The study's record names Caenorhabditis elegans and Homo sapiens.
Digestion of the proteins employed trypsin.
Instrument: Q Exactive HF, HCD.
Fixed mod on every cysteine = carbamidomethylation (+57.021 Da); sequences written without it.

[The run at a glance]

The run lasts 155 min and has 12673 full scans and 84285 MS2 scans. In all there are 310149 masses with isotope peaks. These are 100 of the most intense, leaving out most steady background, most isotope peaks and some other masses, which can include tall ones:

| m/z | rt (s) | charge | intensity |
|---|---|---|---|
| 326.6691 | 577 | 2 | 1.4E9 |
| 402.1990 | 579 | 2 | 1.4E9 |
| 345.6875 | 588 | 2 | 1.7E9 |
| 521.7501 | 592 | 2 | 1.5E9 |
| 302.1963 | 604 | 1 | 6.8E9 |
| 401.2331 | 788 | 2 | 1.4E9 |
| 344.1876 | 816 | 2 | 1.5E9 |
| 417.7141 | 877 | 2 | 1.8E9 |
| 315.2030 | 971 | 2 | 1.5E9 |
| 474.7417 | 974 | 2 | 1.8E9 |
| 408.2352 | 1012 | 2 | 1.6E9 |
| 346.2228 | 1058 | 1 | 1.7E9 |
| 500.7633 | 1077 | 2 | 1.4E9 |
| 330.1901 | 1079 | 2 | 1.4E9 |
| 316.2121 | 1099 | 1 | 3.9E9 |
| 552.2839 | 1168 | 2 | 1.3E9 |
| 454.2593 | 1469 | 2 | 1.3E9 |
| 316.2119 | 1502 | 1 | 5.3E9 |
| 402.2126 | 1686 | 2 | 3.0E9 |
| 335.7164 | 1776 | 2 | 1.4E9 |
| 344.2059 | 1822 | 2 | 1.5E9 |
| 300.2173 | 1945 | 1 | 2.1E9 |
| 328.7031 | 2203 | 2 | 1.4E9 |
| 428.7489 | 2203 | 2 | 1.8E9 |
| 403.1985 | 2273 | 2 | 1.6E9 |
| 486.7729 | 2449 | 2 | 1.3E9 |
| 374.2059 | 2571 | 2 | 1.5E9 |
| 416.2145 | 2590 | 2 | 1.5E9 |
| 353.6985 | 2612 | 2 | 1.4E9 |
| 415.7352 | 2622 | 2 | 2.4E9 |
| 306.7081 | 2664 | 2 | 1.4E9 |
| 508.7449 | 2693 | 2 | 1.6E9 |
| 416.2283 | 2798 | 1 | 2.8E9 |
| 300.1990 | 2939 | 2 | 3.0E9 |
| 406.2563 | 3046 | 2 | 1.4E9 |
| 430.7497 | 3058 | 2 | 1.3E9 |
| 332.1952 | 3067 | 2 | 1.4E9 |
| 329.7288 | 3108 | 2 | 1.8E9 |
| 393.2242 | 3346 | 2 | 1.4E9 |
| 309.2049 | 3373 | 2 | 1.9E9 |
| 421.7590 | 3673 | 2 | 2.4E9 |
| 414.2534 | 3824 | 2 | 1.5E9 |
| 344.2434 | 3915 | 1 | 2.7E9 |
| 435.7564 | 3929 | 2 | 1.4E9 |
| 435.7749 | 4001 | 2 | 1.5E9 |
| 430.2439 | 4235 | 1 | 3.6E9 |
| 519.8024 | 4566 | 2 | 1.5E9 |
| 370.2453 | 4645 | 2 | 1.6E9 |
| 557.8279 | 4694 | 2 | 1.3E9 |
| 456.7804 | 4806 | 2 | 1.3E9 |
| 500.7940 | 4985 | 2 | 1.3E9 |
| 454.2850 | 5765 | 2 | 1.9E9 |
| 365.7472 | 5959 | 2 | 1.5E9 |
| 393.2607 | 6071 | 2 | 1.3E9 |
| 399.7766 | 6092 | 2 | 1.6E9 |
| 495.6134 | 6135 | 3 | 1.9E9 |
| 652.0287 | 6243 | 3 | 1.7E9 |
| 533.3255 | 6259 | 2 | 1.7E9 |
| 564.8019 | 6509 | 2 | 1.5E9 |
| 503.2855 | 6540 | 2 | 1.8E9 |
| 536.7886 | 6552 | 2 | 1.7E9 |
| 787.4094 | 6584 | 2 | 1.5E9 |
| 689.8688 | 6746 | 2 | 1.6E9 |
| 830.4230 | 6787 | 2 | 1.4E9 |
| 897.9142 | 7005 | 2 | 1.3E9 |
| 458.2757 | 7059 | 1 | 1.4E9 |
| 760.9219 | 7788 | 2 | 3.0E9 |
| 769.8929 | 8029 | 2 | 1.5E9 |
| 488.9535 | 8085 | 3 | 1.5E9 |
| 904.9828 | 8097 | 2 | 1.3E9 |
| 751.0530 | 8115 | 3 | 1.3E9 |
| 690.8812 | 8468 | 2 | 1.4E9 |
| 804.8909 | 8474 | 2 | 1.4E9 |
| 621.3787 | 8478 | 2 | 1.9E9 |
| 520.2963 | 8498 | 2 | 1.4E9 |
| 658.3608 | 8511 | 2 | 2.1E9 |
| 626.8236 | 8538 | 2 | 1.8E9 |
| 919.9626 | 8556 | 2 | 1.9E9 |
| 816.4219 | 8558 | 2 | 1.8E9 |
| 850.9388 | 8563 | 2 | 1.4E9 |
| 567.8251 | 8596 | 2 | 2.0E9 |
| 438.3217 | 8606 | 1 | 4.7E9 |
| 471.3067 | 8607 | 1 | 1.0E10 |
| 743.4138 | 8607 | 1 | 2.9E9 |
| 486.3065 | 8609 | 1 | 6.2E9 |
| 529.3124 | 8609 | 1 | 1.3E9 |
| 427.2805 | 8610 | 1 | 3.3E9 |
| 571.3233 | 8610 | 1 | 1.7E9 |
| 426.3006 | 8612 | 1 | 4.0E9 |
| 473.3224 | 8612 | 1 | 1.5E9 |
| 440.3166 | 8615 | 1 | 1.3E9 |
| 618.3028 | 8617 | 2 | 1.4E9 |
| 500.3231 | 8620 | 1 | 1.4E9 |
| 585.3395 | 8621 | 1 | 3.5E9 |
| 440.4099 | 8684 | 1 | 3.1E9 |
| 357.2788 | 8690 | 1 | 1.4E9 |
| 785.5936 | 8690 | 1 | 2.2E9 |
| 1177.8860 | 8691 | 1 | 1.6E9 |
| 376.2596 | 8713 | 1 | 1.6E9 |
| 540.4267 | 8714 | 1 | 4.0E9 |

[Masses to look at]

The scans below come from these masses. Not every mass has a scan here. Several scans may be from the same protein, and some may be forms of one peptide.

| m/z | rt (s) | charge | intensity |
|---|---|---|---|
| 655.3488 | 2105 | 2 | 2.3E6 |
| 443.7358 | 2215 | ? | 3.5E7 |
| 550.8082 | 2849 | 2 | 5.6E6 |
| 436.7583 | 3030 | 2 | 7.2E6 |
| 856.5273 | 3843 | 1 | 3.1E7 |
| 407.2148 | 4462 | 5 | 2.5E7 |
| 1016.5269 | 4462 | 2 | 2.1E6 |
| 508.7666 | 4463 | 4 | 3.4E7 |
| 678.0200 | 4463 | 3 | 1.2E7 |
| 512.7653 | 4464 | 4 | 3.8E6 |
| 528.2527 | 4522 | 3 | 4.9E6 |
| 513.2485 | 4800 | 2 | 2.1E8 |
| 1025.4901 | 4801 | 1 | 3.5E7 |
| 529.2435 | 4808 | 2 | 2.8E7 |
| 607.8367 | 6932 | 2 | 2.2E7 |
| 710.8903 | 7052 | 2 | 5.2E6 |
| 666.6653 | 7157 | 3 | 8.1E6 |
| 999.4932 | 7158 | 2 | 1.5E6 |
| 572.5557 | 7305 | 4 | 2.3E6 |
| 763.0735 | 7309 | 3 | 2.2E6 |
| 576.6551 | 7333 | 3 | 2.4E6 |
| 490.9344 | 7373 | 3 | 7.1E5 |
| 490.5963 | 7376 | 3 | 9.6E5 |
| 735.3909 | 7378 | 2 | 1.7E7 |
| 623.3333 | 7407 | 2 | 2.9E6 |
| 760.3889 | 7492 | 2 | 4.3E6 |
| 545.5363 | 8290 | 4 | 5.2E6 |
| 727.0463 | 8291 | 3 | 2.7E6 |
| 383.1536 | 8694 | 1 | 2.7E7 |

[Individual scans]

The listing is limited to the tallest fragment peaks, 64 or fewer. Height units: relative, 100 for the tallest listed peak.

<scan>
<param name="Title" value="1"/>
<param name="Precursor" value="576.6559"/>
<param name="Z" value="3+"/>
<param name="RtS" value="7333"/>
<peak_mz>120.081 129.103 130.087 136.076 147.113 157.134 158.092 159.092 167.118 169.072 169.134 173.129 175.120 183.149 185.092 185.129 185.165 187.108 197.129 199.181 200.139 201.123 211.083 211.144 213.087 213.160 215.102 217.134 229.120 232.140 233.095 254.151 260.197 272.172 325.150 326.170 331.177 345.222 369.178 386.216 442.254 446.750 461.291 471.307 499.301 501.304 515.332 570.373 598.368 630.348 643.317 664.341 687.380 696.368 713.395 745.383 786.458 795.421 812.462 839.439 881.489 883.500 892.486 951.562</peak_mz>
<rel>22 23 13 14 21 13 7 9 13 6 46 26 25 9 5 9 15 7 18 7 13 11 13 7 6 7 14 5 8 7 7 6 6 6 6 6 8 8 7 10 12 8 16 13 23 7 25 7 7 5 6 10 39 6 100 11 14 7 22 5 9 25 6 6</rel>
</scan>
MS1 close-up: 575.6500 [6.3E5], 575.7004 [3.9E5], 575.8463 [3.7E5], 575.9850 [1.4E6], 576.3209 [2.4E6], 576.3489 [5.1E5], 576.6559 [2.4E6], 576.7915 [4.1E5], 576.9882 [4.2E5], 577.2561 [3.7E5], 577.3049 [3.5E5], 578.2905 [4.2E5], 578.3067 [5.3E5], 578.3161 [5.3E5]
Peptide call: KKAGAAAVDAIDNLVN[Deamidated]R via the M+1 peak
ID confidence: very low
Next best: KKAGAAAVDAIDN[Deamidated]LVNR via the M+1 peak (very low)
Source protein: ER membrane protein complex subunit 2 (emc-2, O76630), if the peptide is right
Identified fragments (best match): 175.120 y1, 129.103 b2++, 598.368 b7, 812.462 b9, 883.500 b10, 442.254 b10++, 158.092 y1-NH3, 570.373 a7

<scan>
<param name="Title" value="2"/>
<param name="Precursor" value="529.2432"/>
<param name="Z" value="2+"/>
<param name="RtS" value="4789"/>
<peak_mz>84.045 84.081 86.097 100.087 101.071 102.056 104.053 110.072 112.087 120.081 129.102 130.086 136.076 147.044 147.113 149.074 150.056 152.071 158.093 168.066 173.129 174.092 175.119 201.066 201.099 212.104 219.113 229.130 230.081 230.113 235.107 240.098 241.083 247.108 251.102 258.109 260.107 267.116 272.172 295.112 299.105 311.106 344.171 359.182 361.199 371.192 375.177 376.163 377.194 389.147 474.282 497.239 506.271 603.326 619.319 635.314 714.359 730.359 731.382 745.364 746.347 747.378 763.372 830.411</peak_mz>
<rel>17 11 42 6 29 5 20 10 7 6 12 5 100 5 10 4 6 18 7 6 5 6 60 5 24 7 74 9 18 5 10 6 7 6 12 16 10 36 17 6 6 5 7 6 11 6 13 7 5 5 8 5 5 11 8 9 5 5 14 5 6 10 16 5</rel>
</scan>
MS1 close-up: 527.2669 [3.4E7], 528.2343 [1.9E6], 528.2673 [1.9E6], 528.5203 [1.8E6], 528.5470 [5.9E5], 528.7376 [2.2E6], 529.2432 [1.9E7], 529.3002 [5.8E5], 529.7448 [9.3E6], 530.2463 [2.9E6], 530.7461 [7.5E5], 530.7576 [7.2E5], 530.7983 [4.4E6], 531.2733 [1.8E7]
Peptide call: YMQEIW[Dioxidation]R
ID confidence: low
Source protein: Large ribosomal subunit protein eL15 (rpl-15, P91374), if the peptide is right
Identified fragments: 175.119 y1, 506.271 y3, 635.314 y4, 763.372 y5, 295.112 b2, 158.093 y1-NH3, 375.177 y2-H2O, 376.163 y2-NH3, 745.364 y5-H2O, 746.347 y5-NH3, 267.116 a2, 371.192 QEI internal, 389.147 MQE internal, 84.045 Imm-E-H2O, 86.097 Imm-L/I, 101.071 Imm-Q, 102.056 Imm-E, 104.053 Imm-M, 112.087 Imm-R-NH3, 136.076 Imm-Y

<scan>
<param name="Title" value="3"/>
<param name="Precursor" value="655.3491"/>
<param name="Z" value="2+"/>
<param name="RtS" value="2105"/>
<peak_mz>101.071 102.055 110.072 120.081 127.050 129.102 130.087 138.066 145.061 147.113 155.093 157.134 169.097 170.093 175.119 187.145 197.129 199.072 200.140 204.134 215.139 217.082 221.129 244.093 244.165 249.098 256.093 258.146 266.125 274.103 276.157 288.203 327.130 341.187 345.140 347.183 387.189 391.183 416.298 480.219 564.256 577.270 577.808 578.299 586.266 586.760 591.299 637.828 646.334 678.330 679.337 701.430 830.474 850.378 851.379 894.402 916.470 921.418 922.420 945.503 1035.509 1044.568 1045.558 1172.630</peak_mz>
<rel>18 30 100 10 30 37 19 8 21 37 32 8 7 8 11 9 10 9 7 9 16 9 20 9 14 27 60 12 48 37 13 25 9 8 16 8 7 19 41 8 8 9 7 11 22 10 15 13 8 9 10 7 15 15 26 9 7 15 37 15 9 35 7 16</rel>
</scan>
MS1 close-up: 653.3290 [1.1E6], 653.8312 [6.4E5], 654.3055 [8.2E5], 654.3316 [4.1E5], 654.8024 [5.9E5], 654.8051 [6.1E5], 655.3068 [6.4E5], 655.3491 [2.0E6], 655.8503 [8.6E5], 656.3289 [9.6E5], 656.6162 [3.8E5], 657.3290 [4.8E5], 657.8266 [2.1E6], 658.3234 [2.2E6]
Peptide call: HQVDEGLDLRK
ID confidence: very high
Source protein: Cullin-associated NEDD8-dissociated protein 1 (cand-1, G5ED41)
Identified fragments: 147.113 y1, 416.298 y3, 701.430 y6, 830.474 y7, 945.503 y8, 1044.568 y9, 1172.630 y10, 266.125 b2, 480.219 b4, 894.402 b8, 129.102 y1-H2O, 130.087 y1-NH3, 577.808 y10-H2O++, 578.299 y10-NH3++, 249.098 b2-NH3, 347.183 b3-H2O, 101.071 Imm-Q, 102.055 Imm-E, 110.072 Imm-H
Probably mixed in: GSEIAGDTSVDEK (2+), giving 145.061 b2, 274.103 b3, 276.157 y2, 387.189 b4, 391.183 y3, 678.330 y6, 850.378 y8, 921.418 y9

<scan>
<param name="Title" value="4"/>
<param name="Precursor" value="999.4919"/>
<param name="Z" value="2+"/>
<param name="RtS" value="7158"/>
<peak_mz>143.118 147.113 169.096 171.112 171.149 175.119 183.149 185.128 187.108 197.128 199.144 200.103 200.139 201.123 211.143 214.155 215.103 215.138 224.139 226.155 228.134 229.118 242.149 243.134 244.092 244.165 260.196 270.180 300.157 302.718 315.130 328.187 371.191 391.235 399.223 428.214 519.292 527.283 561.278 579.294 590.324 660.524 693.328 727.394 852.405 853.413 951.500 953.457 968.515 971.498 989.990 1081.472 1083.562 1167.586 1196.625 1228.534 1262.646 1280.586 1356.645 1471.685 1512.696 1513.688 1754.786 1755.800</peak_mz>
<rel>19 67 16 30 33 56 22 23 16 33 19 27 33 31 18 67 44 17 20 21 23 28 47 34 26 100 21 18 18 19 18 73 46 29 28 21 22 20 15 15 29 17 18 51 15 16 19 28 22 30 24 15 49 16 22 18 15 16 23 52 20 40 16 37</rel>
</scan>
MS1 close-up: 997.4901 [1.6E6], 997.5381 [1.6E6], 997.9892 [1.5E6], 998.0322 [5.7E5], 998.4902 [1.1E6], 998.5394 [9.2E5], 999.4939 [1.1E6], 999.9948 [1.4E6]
Peptide call: VDLAQDCIDQLHAQFPK
ID confidence: very high
Source protein: ER membrane protein complex subunit 2 (emc-2, O76630)
Identified fragments: 147.113 y1, 244.165 y2, 391.235 y3, 519.292 y4, 590.324 y5, 727.394 y6, 1083.562 y9, 1196.625 y10, 1471.685 y12, 215.103 b2, 328.187 b3, 399.223 b4, 527.283 b5, 226.155 y2-H2O, 951.500 y8-NH3, 187.108 a2, 300.157 DLA internal, 315.130 AQD internal, 428.214 DLAQ internal

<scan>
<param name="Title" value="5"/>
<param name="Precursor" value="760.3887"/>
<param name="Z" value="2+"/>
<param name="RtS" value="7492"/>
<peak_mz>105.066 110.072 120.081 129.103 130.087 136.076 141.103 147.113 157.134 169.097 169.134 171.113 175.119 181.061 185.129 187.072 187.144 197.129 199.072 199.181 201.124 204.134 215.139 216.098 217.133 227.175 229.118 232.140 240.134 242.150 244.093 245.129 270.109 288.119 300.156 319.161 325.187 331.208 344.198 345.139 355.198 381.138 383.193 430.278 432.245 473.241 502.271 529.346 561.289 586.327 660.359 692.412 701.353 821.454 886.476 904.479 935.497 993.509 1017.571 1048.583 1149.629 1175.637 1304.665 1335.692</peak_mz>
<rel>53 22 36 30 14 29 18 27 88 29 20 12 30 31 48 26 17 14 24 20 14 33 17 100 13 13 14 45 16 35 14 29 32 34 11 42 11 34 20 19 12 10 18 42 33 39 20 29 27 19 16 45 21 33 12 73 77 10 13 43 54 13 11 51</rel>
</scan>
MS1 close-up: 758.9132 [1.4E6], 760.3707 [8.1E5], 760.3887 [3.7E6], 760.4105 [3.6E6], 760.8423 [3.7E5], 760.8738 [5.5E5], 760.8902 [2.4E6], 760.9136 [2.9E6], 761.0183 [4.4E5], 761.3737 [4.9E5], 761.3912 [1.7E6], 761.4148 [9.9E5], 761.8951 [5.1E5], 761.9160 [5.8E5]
Peptide call: SQEGTLPFVELN[Deamidated]GK
ID confidence: very high
Source protein: Failed axon connections homolog (faxc-2, Q9NAG5)
Identified fragments: 147.113 y1, 204.134 y2, 319.161 y3, 432.245 y4, 561.289 y5, 660.359 y6, 904.479 y8, 1017.571 y9, 1175.637 y11, 1304.665 y12, 216.098 b2, 345.139 b3, 129.103 y1-H2O, 130.087 y1-NH3, 886.476 y8-H2O, 199.072 b2-NH3, 270.109 EGT-H2O internal, 288.119 EGT internal, 344.198 PFV internal, 473.241 PFVE internal, 586.327 PFVEL internal, 701.353 PFVELN[Deamidated] internal, 120.081 Imm-F

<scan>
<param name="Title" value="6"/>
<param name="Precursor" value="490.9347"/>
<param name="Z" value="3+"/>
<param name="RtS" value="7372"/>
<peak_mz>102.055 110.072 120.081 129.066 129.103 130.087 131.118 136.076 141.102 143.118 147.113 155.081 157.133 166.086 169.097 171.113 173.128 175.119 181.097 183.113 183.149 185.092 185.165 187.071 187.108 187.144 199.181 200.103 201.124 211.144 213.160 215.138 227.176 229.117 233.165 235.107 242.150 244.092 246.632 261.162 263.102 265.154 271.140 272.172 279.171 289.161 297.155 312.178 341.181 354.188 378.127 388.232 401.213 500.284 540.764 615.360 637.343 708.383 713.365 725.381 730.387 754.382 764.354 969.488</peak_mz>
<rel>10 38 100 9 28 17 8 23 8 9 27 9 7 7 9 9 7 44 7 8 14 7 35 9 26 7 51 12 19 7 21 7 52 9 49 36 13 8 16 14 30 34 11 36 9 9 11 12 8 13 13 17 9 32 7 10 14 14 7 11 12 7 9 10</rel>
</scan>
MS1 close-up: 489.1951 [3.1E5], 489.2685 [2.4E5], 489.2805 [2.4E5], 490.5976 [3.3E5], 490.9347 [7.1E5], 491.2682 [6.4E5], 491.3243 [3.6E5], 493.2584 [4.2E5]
Peptide call: AGAAAVDAIDNLVNR via the M+1 peak
ID confidence: moderate
Source protein: ER membrane protein complex subunit 2 (emc-2, O76630), if the peptide is right
Identified fragments: 175.119 y1, 289.161 y2, 388.232 y3, 615.360 y5, 730.387 y6, 129.066 b2, 200.103 b3, 271.140 b4, 713.365 y6-NH3

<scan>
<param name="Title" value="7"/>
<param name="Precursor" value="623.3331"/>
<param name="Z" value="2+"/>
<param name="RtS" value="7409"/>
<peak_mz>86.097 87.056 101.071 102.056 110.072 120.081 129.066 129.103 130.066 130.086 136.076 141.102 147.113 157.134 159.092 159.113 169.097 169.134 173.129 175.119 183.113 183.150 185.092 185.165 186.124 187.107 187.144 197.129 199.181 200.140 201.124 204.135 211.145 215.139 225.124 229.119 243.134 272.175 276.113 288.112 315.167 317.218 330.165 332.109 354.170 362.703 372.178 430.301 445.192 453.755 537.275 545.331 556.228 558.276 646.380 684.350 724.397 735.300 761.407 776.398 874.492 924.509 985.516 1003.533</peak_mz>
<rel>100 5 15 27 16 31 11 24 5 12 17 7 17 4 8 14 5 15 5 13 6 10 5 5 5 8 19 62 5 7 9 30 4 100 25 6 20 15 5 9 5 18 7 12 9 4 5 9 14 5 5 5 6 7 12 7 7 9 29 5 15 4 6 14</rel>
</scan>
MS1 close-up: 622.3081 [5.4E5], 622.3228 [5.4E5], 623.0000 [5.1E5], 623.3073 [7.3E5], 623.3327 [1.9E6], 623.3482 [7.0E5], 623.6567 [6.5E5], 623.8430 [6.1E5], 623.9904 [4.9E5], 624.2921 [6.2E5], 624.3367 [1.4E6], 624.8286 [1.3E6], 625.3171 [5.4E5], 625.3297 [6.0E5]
Peptide call: EIEIDTDLLGK
ID confidence: very high
Source protein: Putative polypeptide N-acetylgalactosaminyltransferase 11 (gly-11, Q7K755)
Identified fragments: 147.113 y1, 204.135 y2, 317.218 y3, 430.301 y4, 545.331 y5, 646.380 y6, 761.407 y7, 874.492 y8, 1003.533 y9, 243.134 b2, 372.178 b3, 129.103 y1-H2O, 130.086 y1-NH3, 186.124 y2-H2O, 187.107 y2-NH3, 985.516 y9-H2O, 225.124 b2-H2O, 354.170 b3-H2O, 102.056 a1, 215.139 a2, 201.124 ID-CO internal, 229.119 ID internal, 330.165 IDT internal, 332.109 DTD internal, 445.192 IDTD internal, 86.097 Imm-L/I

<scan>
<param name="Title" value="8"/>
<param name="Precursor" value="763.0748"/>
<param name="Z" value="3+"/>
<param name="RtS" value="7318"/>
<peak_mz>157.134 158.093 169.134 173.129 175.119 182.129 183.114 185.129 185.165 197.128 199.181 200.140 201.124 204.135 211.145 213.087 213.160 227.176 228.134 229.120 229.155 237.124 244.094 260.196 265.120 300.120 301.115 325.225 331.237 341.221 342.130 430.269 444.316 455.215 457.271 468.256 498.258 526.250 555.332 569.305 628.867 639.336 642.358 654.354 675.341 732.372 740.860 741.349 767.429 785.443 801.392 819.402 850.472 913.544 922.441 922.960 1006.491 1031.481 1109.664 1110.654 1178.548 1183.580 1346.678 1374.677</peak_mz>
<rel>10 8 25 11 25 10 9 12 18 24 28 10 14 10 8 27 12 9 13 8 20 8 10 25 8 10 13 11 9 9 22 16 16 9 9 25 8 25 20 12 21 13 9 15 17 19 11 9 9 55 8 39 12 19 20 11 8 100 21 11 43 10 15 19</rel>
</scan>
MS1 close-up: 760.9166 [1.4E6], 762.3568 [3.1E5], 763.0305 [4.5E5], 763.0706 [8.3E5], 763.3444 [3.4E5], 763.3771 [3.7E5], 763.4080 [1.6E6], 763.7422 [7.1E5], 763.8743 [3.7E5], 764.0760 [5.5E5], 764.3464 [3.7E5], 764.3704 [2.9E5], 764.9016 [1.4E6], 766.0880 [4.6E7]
Peptide call: RVPDTYSPDFPVKPEDLAIK
ID confidence: very high
Source protein: Cullin-associated NEDD8-dissociated protein 1 (cand-1, G5ED41)
Identified fragments: 260.196 y2, 331.237 y3, 444.316 y4, 785.443 y7, 913.544 y8, 457.271 y8++, 1109.664 y10, 555.332 y10++, 628.867 y11++, 468.256 b4, 569.305 b5, 732.372 b6, 819.402 b7, 1031.481 b9, 1178.548 b10, 1374.677 b12, 922.441 b16++, 767.429 y7-H2O, 801.392 b7-H2O, 1346.678 a12, 157.134 LA-CO internal, 169.134 VP-CO internal, 185.129 LA internal, 197.128 VP internal, 201.124 DL-CO internal, 213.087 PD internal, 229.120 DL internal, 237.124 TY-CO internal, 265.120 TY internal, 300.120 SPD internal, 325.225 PVK internal, 342.130 PED internal, 455.215 PEDL internal, 526.250 PEDLA internal, 639.336 PEDLAI internal

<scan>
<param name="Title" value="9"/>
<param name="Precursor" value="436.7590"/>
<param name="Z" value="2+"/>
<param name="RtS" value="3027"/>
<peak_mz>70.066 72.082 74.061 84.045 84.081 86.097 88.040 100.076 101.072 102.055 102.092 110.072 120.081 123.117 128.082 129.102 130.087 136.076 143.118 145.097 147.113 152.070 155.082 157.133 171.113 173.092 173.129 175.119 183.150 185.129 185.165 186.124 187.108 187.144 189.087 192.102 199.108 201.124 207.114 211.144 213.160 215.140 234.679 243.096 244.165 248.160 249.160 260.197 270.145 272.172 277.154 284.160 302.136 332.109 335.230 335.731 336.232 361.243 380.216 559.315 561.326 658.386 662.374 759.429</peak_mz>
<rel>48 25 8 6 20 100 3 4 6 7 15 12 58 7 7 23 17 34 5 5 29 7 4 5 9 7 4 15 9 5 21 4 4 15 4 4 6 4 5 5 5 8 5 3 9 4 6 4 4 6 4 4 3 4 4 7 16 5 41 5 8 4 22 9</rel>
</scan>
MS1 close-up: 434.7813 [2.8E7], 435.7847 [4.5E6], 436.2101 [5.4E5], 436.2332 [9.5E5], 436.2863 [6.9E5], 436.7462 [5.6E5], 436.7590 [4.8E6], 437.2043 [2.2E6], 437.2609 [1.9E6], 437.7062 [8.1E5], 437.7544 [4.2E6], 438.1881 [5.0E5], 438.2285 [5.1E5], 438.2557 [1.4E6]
Peptide call: LPTAETLK
ID confidence: high
Source protein: Ribosomal protein S11 (mrps-11, Q23155)
Identified fragments: 147.113 y1, 260.197 y2, 361.243 y3, 561.326 y5, 662.374 y6, 759.429 y7, 380.216 y7++, 211.144 b2, 129.102 y1-H2O, 130.087 y1-NH3, 183.150 a2, 270.145 PTA internal, 302.136 TAE internal, 70.066 Imm-P, 74.061 Imm-T, 84.045 Imm-E-H2O, 84.081 Imm-K-NH3, 86.097 Imm-L/I, 102.055 Imm-E

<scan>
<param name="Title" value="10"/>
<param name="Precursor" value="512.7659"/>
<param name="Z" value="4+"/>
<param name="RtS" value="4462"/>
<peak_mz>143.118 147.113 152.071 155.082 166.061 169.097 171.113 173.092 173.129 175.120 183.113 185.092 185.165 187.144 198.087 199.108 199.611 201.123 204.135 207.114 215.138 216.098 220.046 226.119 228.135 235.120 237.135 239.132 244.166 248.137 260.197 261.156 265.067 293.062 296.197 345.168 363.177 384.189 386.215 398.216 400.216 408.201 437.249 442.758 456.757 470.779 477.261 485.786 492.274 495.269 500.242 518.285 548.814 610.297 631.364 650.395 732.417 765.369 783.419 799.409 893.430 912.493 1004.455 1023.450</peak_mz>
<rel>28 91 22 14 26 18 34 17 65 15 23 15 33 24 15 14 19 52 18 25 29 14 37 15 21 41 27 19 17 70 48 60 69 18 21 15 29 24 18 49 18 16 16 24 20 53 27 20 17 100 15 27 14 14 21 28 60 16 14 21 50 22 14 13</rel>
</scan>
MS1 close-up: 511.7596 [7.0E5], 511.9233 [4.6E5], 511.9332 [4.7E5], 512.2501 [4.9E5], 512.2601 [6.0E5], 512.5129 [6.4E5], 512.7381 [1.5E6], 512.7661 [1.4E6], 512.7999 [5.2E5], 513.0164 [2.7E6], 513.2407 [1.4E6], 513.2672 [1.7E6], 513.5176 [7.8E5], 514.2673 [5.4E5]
Peptide call: unidentified

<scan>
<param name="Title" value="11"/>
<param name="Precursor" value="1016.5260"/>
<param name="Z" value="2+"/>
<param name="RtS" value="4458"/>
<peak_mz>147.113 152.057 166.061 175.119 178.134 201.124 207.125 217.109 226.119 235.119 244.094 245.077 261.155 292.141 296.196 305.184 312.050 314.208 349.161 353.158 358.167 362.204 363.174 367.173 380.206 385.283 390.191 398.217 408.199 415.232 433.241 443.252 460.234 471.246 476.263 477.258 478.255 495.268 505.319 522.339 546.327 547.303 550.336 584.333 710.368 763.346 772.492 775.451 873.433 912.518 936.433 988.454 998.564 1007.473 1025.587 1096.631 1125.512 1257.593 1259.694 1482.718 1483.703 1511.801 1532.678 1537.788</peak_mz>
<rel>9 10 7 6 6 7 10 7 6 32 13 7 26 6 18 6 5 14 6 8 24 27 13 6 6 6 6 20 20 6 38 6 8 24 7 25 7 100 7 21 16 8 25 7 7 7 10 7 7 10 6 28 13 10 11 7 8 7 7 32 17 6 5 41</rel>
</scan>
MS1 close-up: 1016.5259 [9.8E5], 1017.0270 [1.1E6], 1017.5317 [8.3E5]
Peptide call: LSLVHPQHIAYYDPHGGK
ID confidence: very high
Source protein: Glutamine synthetase (gln-3, Q9U307)
Identified fragments: 147.113 y1, 261.155 y3, 398.217 y4, 495.268 y5, 936.433 y8, 1007.473 y9, 1257.593 y11, 1482.718 y13, 201.124 b2, 314.208 b3, 550.336 b5, 775.451 b7, 912.518 b8, 1025.587 b9, 1096.631 b10, 1259.694 b11, 1537.788 b13, 380.206 y4-H2O, 296.196 b3-H2O, 522.339 a5, 207.125 HP-CO internal, 226.119 PQ internal, 235.119 HP internal, 292.141 PHG internal, 349.161 PHGG internal, 476.263 PQHI internal, 547.303 PQHIA internal, 710.368 PQHIAY internal

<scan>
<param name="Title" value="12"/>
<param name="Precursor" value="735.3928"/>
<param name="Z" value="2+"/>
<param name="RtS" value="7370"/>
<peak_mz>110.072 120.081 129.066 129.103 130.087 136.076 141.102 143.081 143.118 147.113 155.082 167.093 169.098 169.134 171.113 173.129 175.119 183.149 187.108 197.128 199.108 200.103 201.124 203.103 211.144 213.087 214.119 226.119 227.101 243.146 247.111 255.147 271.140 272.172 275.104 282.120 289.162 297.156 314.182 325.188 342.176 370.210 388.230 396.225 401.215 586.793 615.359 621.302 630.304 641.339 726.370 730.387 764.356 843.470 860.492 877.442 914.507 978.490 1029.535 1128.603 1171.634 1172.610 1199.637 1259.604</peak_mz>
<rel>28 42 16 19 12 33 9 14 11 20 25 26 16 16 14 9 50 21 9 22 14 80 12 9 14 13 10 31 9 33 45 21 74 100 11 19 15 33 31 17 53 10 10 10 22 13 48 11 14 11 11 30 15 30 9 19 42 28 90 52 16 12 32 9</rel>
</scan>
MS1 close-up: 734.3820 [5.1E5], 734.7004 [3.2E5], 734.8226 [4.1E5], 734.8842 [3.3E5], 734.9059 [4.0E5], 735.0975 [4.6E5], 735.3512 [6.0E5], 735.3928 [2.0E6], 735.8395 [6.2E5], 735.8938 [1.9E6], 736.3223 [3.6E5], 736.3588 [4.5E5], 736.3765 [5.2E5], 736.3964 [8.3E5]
Peptide call: AGAAAVDAIDNLVNR
ID confidence: very high
Source protein: ER membrane protein complex subunit 2 (emc-2, O76630)
Identified fragments: 175.119 y1, 289.162 y2, 388.230 y3, 615.359 y5, 730.387 y6, 843.470 y7, 914.507 y8, 1029.535 y9, 1128.603 y10, 1199.637 y11, 129.066 b2, 200.103 b3, 271.140 b4, 342.176 b5, 243.146 a4, 314.182 a5, 214.119 AAA internal

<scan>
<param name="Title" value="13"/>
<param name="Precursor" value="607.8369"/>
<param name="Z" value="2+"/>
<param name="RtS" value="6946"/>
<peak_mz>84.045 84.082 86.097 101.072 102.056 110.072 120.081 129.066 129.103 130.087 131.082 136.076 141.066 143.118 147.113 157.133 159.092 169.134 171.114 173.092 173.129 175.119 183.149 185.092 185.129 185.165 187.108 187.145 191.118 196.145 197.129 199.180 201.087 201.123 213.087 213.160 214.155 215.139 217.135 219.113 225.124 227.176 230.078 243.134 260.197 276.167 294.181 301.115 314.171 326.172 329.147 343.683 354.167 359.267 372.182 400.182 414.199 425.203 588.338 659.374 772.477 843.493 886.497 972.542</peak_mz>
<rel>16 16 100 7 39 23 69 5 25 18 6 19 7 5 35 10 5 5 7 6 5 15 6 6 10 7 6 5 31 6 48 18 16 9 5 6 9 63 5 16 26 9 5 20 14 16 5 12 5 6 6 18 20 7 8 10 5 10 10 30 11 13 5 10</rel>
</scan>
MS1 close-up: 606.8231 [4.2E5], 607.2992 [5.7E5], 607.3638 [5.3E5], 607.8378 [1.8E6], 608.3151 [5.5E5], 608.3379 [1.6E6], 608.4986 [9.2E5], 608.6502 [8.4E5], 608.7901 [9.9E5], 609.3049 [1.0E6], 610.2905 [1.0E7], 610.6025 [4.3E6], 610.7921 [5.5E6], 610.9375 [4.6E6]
Peptide call: ELEALANDVLK
ID confidence: very high
Source protein: Cullin-associated NEDD8-dissociated protein 1 (cand-1, G5ED41)
Identified fragments: 147.113 y1, 260.197 y2, 359.267 y3, 588.338 y5, 659.374 y6, 843.493 y8, 972.542 y9, 243.134 b2, 372.182 b3, 129.103 y1-H2O, 130.087 y1-NH3, 225.124 b2-H2O, 354.167 b3-H2O, 425.203 b4-H2O, 102.056 a1, 215.139 a2, 157.133 AL-CO internal, 173.092 EA-CO internal, 185.129 AL internal, 185.165 VL-CO internal, 201.087 EA internal, 213.160 VL internal, 230.078 ND internal, 301.115 AND internal, 314.171 LEA internal, 329.147 NDV internal, 400.182 ANDV internal, 414.199 LAND internal, 84.045 Imm-E-H2O, 84.082 Imm-K-NH3, 86.097 Imm-L/I

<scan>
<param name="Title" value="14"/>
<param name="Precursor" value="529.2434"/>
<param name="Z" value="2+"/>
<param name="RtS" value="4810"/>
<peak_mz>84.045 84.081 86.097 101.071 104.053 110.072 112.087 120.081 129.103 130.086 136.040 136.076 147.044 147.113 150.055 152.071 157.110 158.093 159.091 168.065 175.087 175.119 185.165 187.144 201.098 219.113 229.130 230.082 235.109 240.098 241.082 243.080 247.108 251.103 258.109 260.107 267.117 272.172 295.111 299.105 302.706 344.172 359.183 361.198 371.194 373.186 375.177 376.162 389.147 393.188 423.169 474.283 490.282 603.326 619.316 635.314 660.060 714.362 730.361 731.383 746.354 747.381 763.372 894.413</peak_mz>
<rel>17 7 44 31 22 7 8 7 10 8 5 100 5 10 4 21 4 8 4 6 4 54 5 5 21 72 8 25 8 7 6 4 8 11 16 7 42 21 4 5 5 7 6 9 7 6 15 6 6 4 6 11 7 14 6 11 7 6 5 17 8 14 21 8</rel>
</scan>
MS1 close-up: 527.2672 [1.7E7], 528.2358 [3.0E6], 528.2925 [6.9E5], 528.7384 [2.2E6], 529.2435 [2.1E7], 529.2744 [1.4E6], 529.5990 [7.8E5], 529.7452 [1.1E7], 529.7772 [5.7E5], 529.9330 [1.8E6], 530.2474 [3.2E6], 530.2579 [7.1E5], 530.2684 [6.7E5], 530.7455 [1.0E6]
Peptide call: YMQEIW[Dioxidation]R
ID confidence: low
Next best: YM[Dioxidation]QEIWR (very low)
The peaks do not settle the modification site.
Source protein: Large ribosomal subunit protein eL15 (rpl-15, P91374), if the peptide is right
Identified fragments (best match): 175.119 y1, 393.188 y2, 635.314 y4, 763.372 y5, 894.413 y6, 295.111 b2, 423.169 b3, 157.110 y1-H2O, 158.093 y1-NH3, 375.177 y2-H2O, 376.162 y2-NH3, 746.354 y5-NH3, 373.186 y5-H2O++, 267.117 a2, 371.194 QEI internal, 389.147 MQE internal, 84.045 Imm-E-H2O, 86.097 Imm-L/I, 101.071 Imm-Q, 104.053 Imm-M, 112.087 Imm-R-NH3, 136.076 Imm-Y, 159.091 Imm-W

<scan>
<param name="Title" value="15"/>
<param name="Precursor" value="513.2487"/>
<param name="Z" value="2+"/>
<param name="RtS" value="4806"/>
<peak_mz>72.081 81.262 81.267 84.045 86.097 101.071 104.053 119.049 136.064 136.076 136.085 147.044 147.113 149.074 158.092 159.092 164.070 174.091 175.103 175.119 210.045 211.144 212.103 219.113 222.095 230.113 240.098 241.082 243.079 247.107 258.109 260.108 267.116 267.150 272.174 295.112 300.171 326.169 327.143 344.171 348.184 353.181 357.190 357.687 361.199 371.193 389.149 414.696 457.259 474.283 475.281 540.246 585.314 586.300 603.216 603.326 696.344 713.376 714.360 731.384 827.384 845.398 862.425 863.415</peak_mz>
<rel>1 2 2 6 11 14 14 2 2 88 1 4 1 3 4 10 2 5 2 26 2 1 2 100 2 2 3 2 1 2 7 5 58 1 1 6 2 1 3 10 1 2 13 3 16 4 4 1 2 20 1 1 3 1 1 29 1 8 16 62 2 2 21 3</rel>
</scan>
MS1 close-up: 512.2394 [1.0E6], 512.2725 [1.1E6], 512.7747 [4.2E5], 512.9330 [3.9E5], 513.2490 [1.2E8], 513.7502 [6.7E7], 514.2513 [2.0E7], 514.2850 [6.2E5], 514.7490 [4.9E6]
Peptide call: YMQEIWR
ID confidence: very high
Source protein: Large ribosomal subunit protein eL15 (rpl-15, P91374)
Identified fragments: 175.119 y1, 361.199 y2, 474.283 y3, 603.326 y4, 731.384 y5, 862.425 y6, 295.112 b2, 158.092 y1-NH3, 344.171 y2-NH3, 457.259 y3-NH3, 585.314 y4-H2O, 586.300 y4-NH3, 713.376 y5-H2O, 714.360 y5-NH3, 357.190 y5-H2O++, 845.398 y6-NH3, 267.116 a2, 230.113 QE-CO internal, 240.098 QE-H2O internal, 258.109 QE internal, 260.108 MQ internal, 272.174 IW-CO internal, 300.171 IW internal, 353.181 QEI-H2O internal, 371.193 QEI internal, 389.149 MQE internal, 84.045 Imm-E-H2O, 86.097 Imm-L/I, 101.071 Imm-Q, 104.053 Imm-M, 136.076 Imm-Y, 159.092 Imm-W

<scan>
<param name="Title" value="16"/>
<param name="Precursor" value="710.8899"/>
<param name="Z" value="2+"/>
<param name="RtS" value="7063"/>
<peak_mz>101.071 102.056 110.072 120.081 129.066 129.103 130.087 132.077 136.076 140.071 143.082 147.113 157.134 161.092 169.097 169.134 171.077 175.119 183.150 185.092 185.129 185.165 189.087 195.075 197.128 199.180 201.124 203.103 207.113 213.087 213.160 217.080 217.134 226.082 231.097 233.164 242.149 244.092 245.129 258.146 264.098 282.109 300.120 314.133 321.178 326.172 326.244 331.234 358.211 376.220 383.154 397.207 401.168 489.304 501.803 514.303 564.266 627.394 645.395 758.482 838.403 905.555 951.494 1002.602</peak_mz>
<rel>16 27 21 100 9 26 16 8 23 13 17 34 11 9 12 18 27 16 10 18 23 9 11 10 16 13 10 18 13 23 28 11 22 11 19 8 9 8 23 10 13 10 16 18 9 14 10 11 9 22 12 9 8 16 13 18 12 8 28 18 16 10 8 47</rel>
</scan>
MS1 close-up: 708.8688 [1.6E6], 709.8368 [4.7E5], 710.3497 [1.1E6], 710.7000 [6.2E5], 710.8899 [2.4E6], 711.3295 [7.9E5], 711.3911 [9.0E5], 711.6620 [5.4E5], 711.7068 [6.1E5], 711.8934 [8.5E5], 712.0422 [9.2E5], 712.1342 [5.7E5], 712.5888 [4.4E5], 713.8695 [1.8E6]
Peptide call: ETSTPFIGVITQK
ID confidence: very high
Source protein: Proteasome subunit beta (pbs-7, P90868)
Identified fragments: 147.113 y1, 376.220 y3, 489.304 y4, 645.395 y6, 758.482 y7, 905.555 y8, 1002.602 y9, 501.803 y9++, 231.097 b2, 129.103 y1-H2O, 130.087 y1-NH3, 258.146 y2-NH3, 358.211 y3-H2O, 213.087 b2-H2O, 300.120 b3-H2O, 401.168 b4-H2O, 102.056 a1, 203.103 a2, 161.092 TS-CO internal, 171.077 TS-H2O internal, 185.165 VI-CO internal, 189.087 TS internal, 213.160 VI internal, 217.134 PF-CO internal, 245.129 PF internal, 514.303 PFIGV internal, 101.071 Imm-Q, 120.081 Imm-F

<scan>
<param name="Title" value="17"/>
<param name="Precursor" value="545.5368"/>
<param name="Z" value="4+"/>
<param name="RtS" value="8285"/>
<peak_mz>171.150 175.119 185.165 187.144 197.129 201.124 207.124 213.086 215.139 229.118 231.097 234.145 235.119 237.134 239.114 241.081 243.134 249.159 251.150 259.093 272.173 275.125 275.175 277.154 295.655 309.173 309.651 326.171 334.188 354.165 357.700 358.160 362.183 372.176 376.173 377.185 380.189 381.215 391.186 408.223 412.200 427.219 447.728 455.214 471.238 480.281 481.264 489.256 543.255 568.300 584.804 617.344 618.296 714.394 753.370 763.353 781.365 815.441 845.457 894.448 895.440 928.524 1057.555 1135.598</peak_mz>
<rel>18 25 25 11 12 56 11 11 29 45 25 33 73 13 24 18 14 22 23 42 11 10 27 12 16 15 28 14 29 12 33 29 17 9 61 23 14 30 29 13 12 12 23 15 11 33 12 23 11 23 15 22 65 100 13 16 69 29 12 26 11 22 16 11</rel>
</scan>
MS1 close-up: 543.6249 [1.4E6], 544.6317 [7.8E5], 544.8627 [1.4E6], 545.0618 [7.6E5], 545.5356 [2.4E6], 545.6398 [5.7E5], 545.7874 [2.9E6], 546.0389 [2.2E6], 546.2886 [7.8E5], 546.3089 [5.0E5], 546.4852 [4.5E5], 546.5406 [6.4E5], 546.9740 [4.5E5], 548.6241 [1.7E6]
Peptide call: THHLEYLVEELTPHVFSK
ID confidence: very high
Source protein: Cullin-associated NEDD8-dissociated protein 1 (cand-1, G5ED41)
Identified fragments: 234.145 y2, 381.215 y3, 480.281 y4, 617.344 y5, 309.173 y5++, 714.394 y6, 357.700 y6++, 815.441 y7, 408.223 y7++, 928.524 y8, 1057.555 y9, 239.114 b2, 376.173 b3, 489.256 b4, 618.296 b5, 309.651 b5++, 781.365 b6, 391.186 b6++, 894.448 b7, 447.728 b7++, 584.804 y10-H2O++, 358.160 b3-H2O, 763.353 b6-H2O, 753.370 a6, 187.144 LT-CO internal, 197.129 LT-H2O internal, 201.124 VE-CO internal, 207.124 PH-CO internal, 215.139 LT internal, 229.118 VE internal, 231.097 EE-CO internal, 235.119 PH internal, 237.134 HV internal, 241.081 EE-H2O internal, 243.134 LE internal, 249.159 YL-CO internal, 251.150 HL internal, 259.093 EE internal, 275.125 HH internal, 277.154 YL internal, 334.188 PHV internal, 354.165 EEL-H2O internal, 372.176 EEL internal, 471.238 HVFS internal, 543.255 HLEY internal

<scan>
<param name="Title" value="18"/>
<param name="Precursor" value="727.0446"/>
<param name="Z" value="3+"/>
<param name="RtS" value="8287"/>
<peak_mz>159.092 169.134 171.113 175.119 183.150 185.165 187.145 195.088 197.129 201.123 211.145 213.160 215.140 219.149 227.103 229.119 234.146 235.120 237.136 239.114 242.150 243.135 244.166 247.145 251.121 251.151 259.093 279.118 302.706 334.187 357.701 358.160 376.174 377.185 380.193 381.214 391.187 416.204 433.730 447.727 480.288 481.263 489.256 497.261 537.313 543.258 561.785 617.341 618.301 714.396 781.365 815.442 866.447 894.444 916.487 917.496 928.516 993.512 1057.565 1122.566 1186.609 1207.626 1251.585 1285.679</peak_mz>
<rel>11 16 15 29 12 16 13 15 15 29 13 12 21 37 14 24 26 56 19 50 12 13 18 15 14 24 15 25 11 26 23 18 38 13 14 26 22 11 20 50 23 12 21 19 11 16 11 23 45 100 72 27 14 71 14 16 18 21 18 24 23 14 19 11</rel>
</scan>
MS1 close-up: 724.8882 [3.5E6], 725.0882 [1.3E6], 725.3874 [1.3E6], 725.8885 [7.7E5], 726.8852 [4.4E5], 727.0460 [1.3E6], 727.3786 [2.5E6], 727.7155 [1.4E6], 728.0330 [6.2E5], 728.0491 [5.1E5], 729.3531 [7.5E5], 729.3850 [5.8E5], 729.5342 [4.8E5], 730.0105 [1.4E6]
The same neutral mass as scan 17, at another charge and at about the same time. Shared peaks include scan 17's y3, y4, y5, y6, y6++, y7, y8 and y9.
Peptide call: THHLEYLVEELTPHVFSK
ID confidence: very high
Source protein: Cullin-associated NEDD8-dissociated protein 1 (cand-1, G5ED41)
Identified fragments: 234.146 y2, 381.214 y3, 480.288 y4, 617.341 y5, 714.396 y6, 357.701 y6++, 815.442 y7, 928.516 y8, 1057.565 y9, 1186.609 y10, 1285.679 y11, 239.114 b2, 376.174 b3, 489.256 b4, 618.301 b5, 781.365 b6, 391.187 b6++, 894.444 b7, 447.727 b7++, 993.512 b8, 497.261 b8++, 1122.566 b9, 561.785 b9++, 1251.585 b10, 358.160 b3-H2O, 866.447 a7, 185.165 LV-CO internal, 187.145 LT-CO internal, 197.129 LT-H2O internal, 201.123 VE-CO internal, 213.160 LV internal, 215.140 LT internal, 219.149 VF-CO internal, 229.119 VE internal, 235.120 PH internal, 237.136 HV internal, 243.135 LE internal, 247.145 VF internal, 251.151 HL internal, 259.093 EE internal, 334.187 PHV internal, 380.193 HLE internal, 543.258 HLEY internal

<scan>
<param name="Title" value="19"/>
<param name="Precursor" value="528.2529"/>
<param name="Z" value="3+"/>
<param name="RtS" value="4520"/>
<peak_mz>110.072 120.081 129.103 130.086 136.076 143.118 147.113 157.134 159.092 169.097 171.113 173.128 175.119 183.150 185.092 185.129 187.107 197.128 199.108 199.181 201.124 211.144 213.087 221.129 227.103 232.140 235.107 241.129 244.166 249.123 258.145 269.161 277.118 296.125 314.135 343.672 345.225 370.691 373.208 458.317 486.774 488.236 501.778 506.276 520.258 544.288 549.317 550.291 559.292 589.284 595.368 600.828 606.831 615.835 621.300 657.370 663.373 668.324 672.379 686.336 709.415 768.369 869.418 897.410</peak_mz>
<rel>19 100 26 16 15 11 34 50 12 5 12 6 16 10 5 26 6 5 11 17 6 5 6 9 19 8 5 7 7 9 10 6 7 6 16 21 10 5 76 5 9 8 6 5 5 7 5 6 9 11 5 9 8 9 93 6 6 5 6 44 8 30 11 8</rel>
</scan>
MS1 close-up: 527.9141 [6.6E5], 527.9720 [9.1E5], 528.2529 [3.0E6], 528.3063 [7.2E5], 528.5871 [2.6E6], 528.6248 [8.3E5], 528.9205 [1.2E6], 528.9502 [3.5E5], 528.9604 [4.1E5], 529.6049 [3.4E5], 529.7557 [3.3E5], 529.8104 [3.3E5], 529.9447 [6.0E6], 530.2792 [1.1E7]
Peptide call: TRTFDFEPTDPEK
ID confidence: very high
Source protein: Glutamine synthetase (gln-3, Q9U307)
Identified fragments: 147.113 y1, 373.208 y3, 187.107 y3++, 488.236 y4, 589.284 y5, 686.336 y6, 343.672 y6++, 506.276 b4, 621.300 b5, 768.369 b6, 897.410 b7, 129.103 y1-H2O, 130.086 y1-NH3, 258.145 y2-H2O, 668.324 y6-H2O, 241.129 b2-NH3, 869.418 a7, 171.113 PT-CO internal, 185.092 DP-CO internal, 199.108 PT internal, 213.087 DP internal, 221.129 TF-CO internal, 227.103 EP internal, 249.123 TF internal, 277.118 FE internal, 296.125 PTD-H2O internal, 314.135 PTD internal, 120.081 Imm-F

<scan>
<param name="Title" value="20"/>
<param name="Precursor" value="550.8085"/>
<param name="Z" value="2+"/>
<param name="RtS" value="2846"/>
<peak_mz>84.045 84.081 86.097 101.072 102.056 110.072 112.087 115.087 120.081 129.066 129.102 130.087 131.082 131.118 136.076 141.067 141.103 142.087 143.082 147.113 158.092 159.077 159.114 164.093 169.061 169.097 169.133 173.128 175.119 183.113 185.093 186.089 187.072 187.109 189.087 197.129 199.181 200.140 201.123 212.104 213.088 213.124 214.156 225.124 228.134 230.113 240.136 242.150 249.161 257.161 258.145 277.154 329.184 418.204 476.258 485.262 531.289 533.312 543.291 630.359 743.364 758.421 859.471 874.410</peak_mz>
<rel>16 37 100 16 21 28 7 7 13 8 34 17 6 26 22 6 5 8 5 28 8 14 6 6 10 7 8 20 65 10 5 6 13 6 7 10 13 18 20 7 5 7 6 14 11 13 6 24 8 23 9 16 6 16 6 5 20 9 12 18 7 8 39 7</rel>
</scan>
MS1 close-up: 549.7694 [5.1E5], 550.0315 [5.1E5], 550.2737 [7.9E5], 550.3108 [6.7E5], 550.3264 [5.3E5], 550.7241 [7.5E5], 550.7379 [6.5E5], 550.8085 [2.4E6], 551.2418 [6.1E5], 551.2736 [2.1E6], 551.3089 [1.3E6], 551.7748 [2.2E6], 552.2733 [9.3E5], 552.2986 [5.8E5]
Peptide call: LQTQVIGGER
ID confidence: very high
Source protein: Calcium-transporting ATPase (mca-3, Q95XP6)
Identified fragments: 175.119 y1, 418.204 y4, 531.289 y5, 630.359 y6, 758.421 y7, 859.471 y8, 242.150 b2, 158.092 y1-NH3, 485.262 y9-H2O++, 225.124 b2-NH3, 214.156 a2, 228.134 IGG internal, 329.184 TQV internal, 84.045 Imm-E-H2O, 86.097 Imm-L/I, 101.072 Imm-Q, 102.056 Imm-E, 112.087 Imm-R-NH3

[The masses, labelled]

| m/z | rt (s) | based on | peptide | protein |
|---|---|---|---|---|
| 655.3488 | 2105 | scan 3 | HQVDEGLDLRK | cand-1 |
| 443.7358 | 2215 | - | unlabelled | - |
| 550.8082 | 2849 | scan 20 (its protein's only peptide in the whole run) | LQTQVIGGER | mca-3 (rests on one peptide) |
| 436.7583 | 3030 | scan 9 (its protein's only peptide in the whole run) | LPTAETLK | mrps-11 (rests on one peptide) |
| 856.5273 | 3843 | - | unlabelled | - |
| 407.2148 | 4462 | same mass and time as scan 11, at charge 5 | LSLVHPQHIAYYDPHGGK | gln-3 |
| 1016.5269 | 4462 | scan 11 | LSLVHPQHIAYYDPHGGK | gln-3 |
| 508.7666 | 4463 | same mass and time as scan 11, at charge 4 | LSLVHPQHIAYYDPHGGK | gln-3 |
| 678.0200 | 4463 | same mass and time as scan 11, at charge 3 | LSLVHPQHIAYYDPHGGK | gln-3 |
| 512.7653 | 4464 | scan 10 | unlabelled | - |
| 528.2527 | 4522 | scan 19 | TRTFDFEPTDPEK | gln-3 |
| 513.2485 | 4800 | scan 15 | YMQEIWR | rpl-15 |
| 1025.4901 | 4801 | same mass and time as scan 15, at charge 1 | YMQEIWR | rpl-15 |
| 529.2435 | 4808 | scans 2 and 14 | YMQEIW[Dioxidation]R (uncertain) | rpl-15, if the peptide is right |
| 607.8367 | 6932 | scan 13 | ELEALANDVLK | cand-1 |
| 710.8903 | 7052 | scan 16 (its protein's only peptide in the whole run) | ETSTPFIGVITQK | pbs-7 (rests on one peptide) |
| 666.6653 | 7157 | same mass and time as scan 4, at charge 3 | VDLAQDCIDQLHAQFPK | emc-2 |
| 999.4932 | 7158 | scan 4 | VDLAQDCIDQLHAQFPK | emc-2 |
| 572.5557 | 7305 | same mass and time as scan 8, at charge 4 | RVPDTYSPDFPVKPEDLAIK | cand-1 |
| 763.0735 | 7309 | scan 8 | RVPDTYSPDFPVKPEDLAIK | cand-1 |
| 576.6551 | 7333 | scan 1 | KKAGAAAVDAIDNLVN[Deamidated]R via the M+1 peak (only a guess) | emc-2, if the peptide is right |
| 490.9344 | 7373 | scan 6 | AGAAAVDAIDNLVNR via the M+1 peak (uncertain) | emc-2, if the peptide is right |
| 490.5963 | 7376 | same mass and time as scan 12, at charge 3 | AGAAAVDAIDNLVNR | emc-2 |
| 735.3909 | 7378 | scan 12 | AGAAAVDAIDNLVNR | emc-2 |
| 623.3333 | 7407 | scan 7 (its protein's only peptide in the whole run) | EIEIDTDLLGK | gly-11 (rests on one peptide) |
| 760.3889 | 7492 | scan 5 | SQEGTLPFVELN[Deamidated]GK | faxc-2 |
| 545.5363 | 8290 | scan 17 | THHLEYLVEELTPHVFSK | cand-1 |
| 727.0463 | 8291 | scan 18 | THHLEYLVEELTPHVFSK | cand-1 |
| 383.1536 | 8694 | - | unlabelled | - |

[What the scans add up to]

- Scans 3, 8, 13, 17 and 18: 4 peptides of Cullin-associated NEDD8-dissociated protein 1 (cand-1, G5ED41). These scans cover residues 81-98, 876-895, 1113-1123 and 1249-1259 of its 1274 residues.
- Scans 4 and 12: 2 peptides of ER membrane protein complex subunit 2 (emc-2, O76630). These scans cover residues 68-84 and 251-265 of its 294 residues. Scans 1 and 6 may belong here too.
- Scans 11 and 19: 2 peptides of Glutamine synthetase (gln-3, Q9U307). These scans cover residues 49-61 and 282-299 of its 388 residues.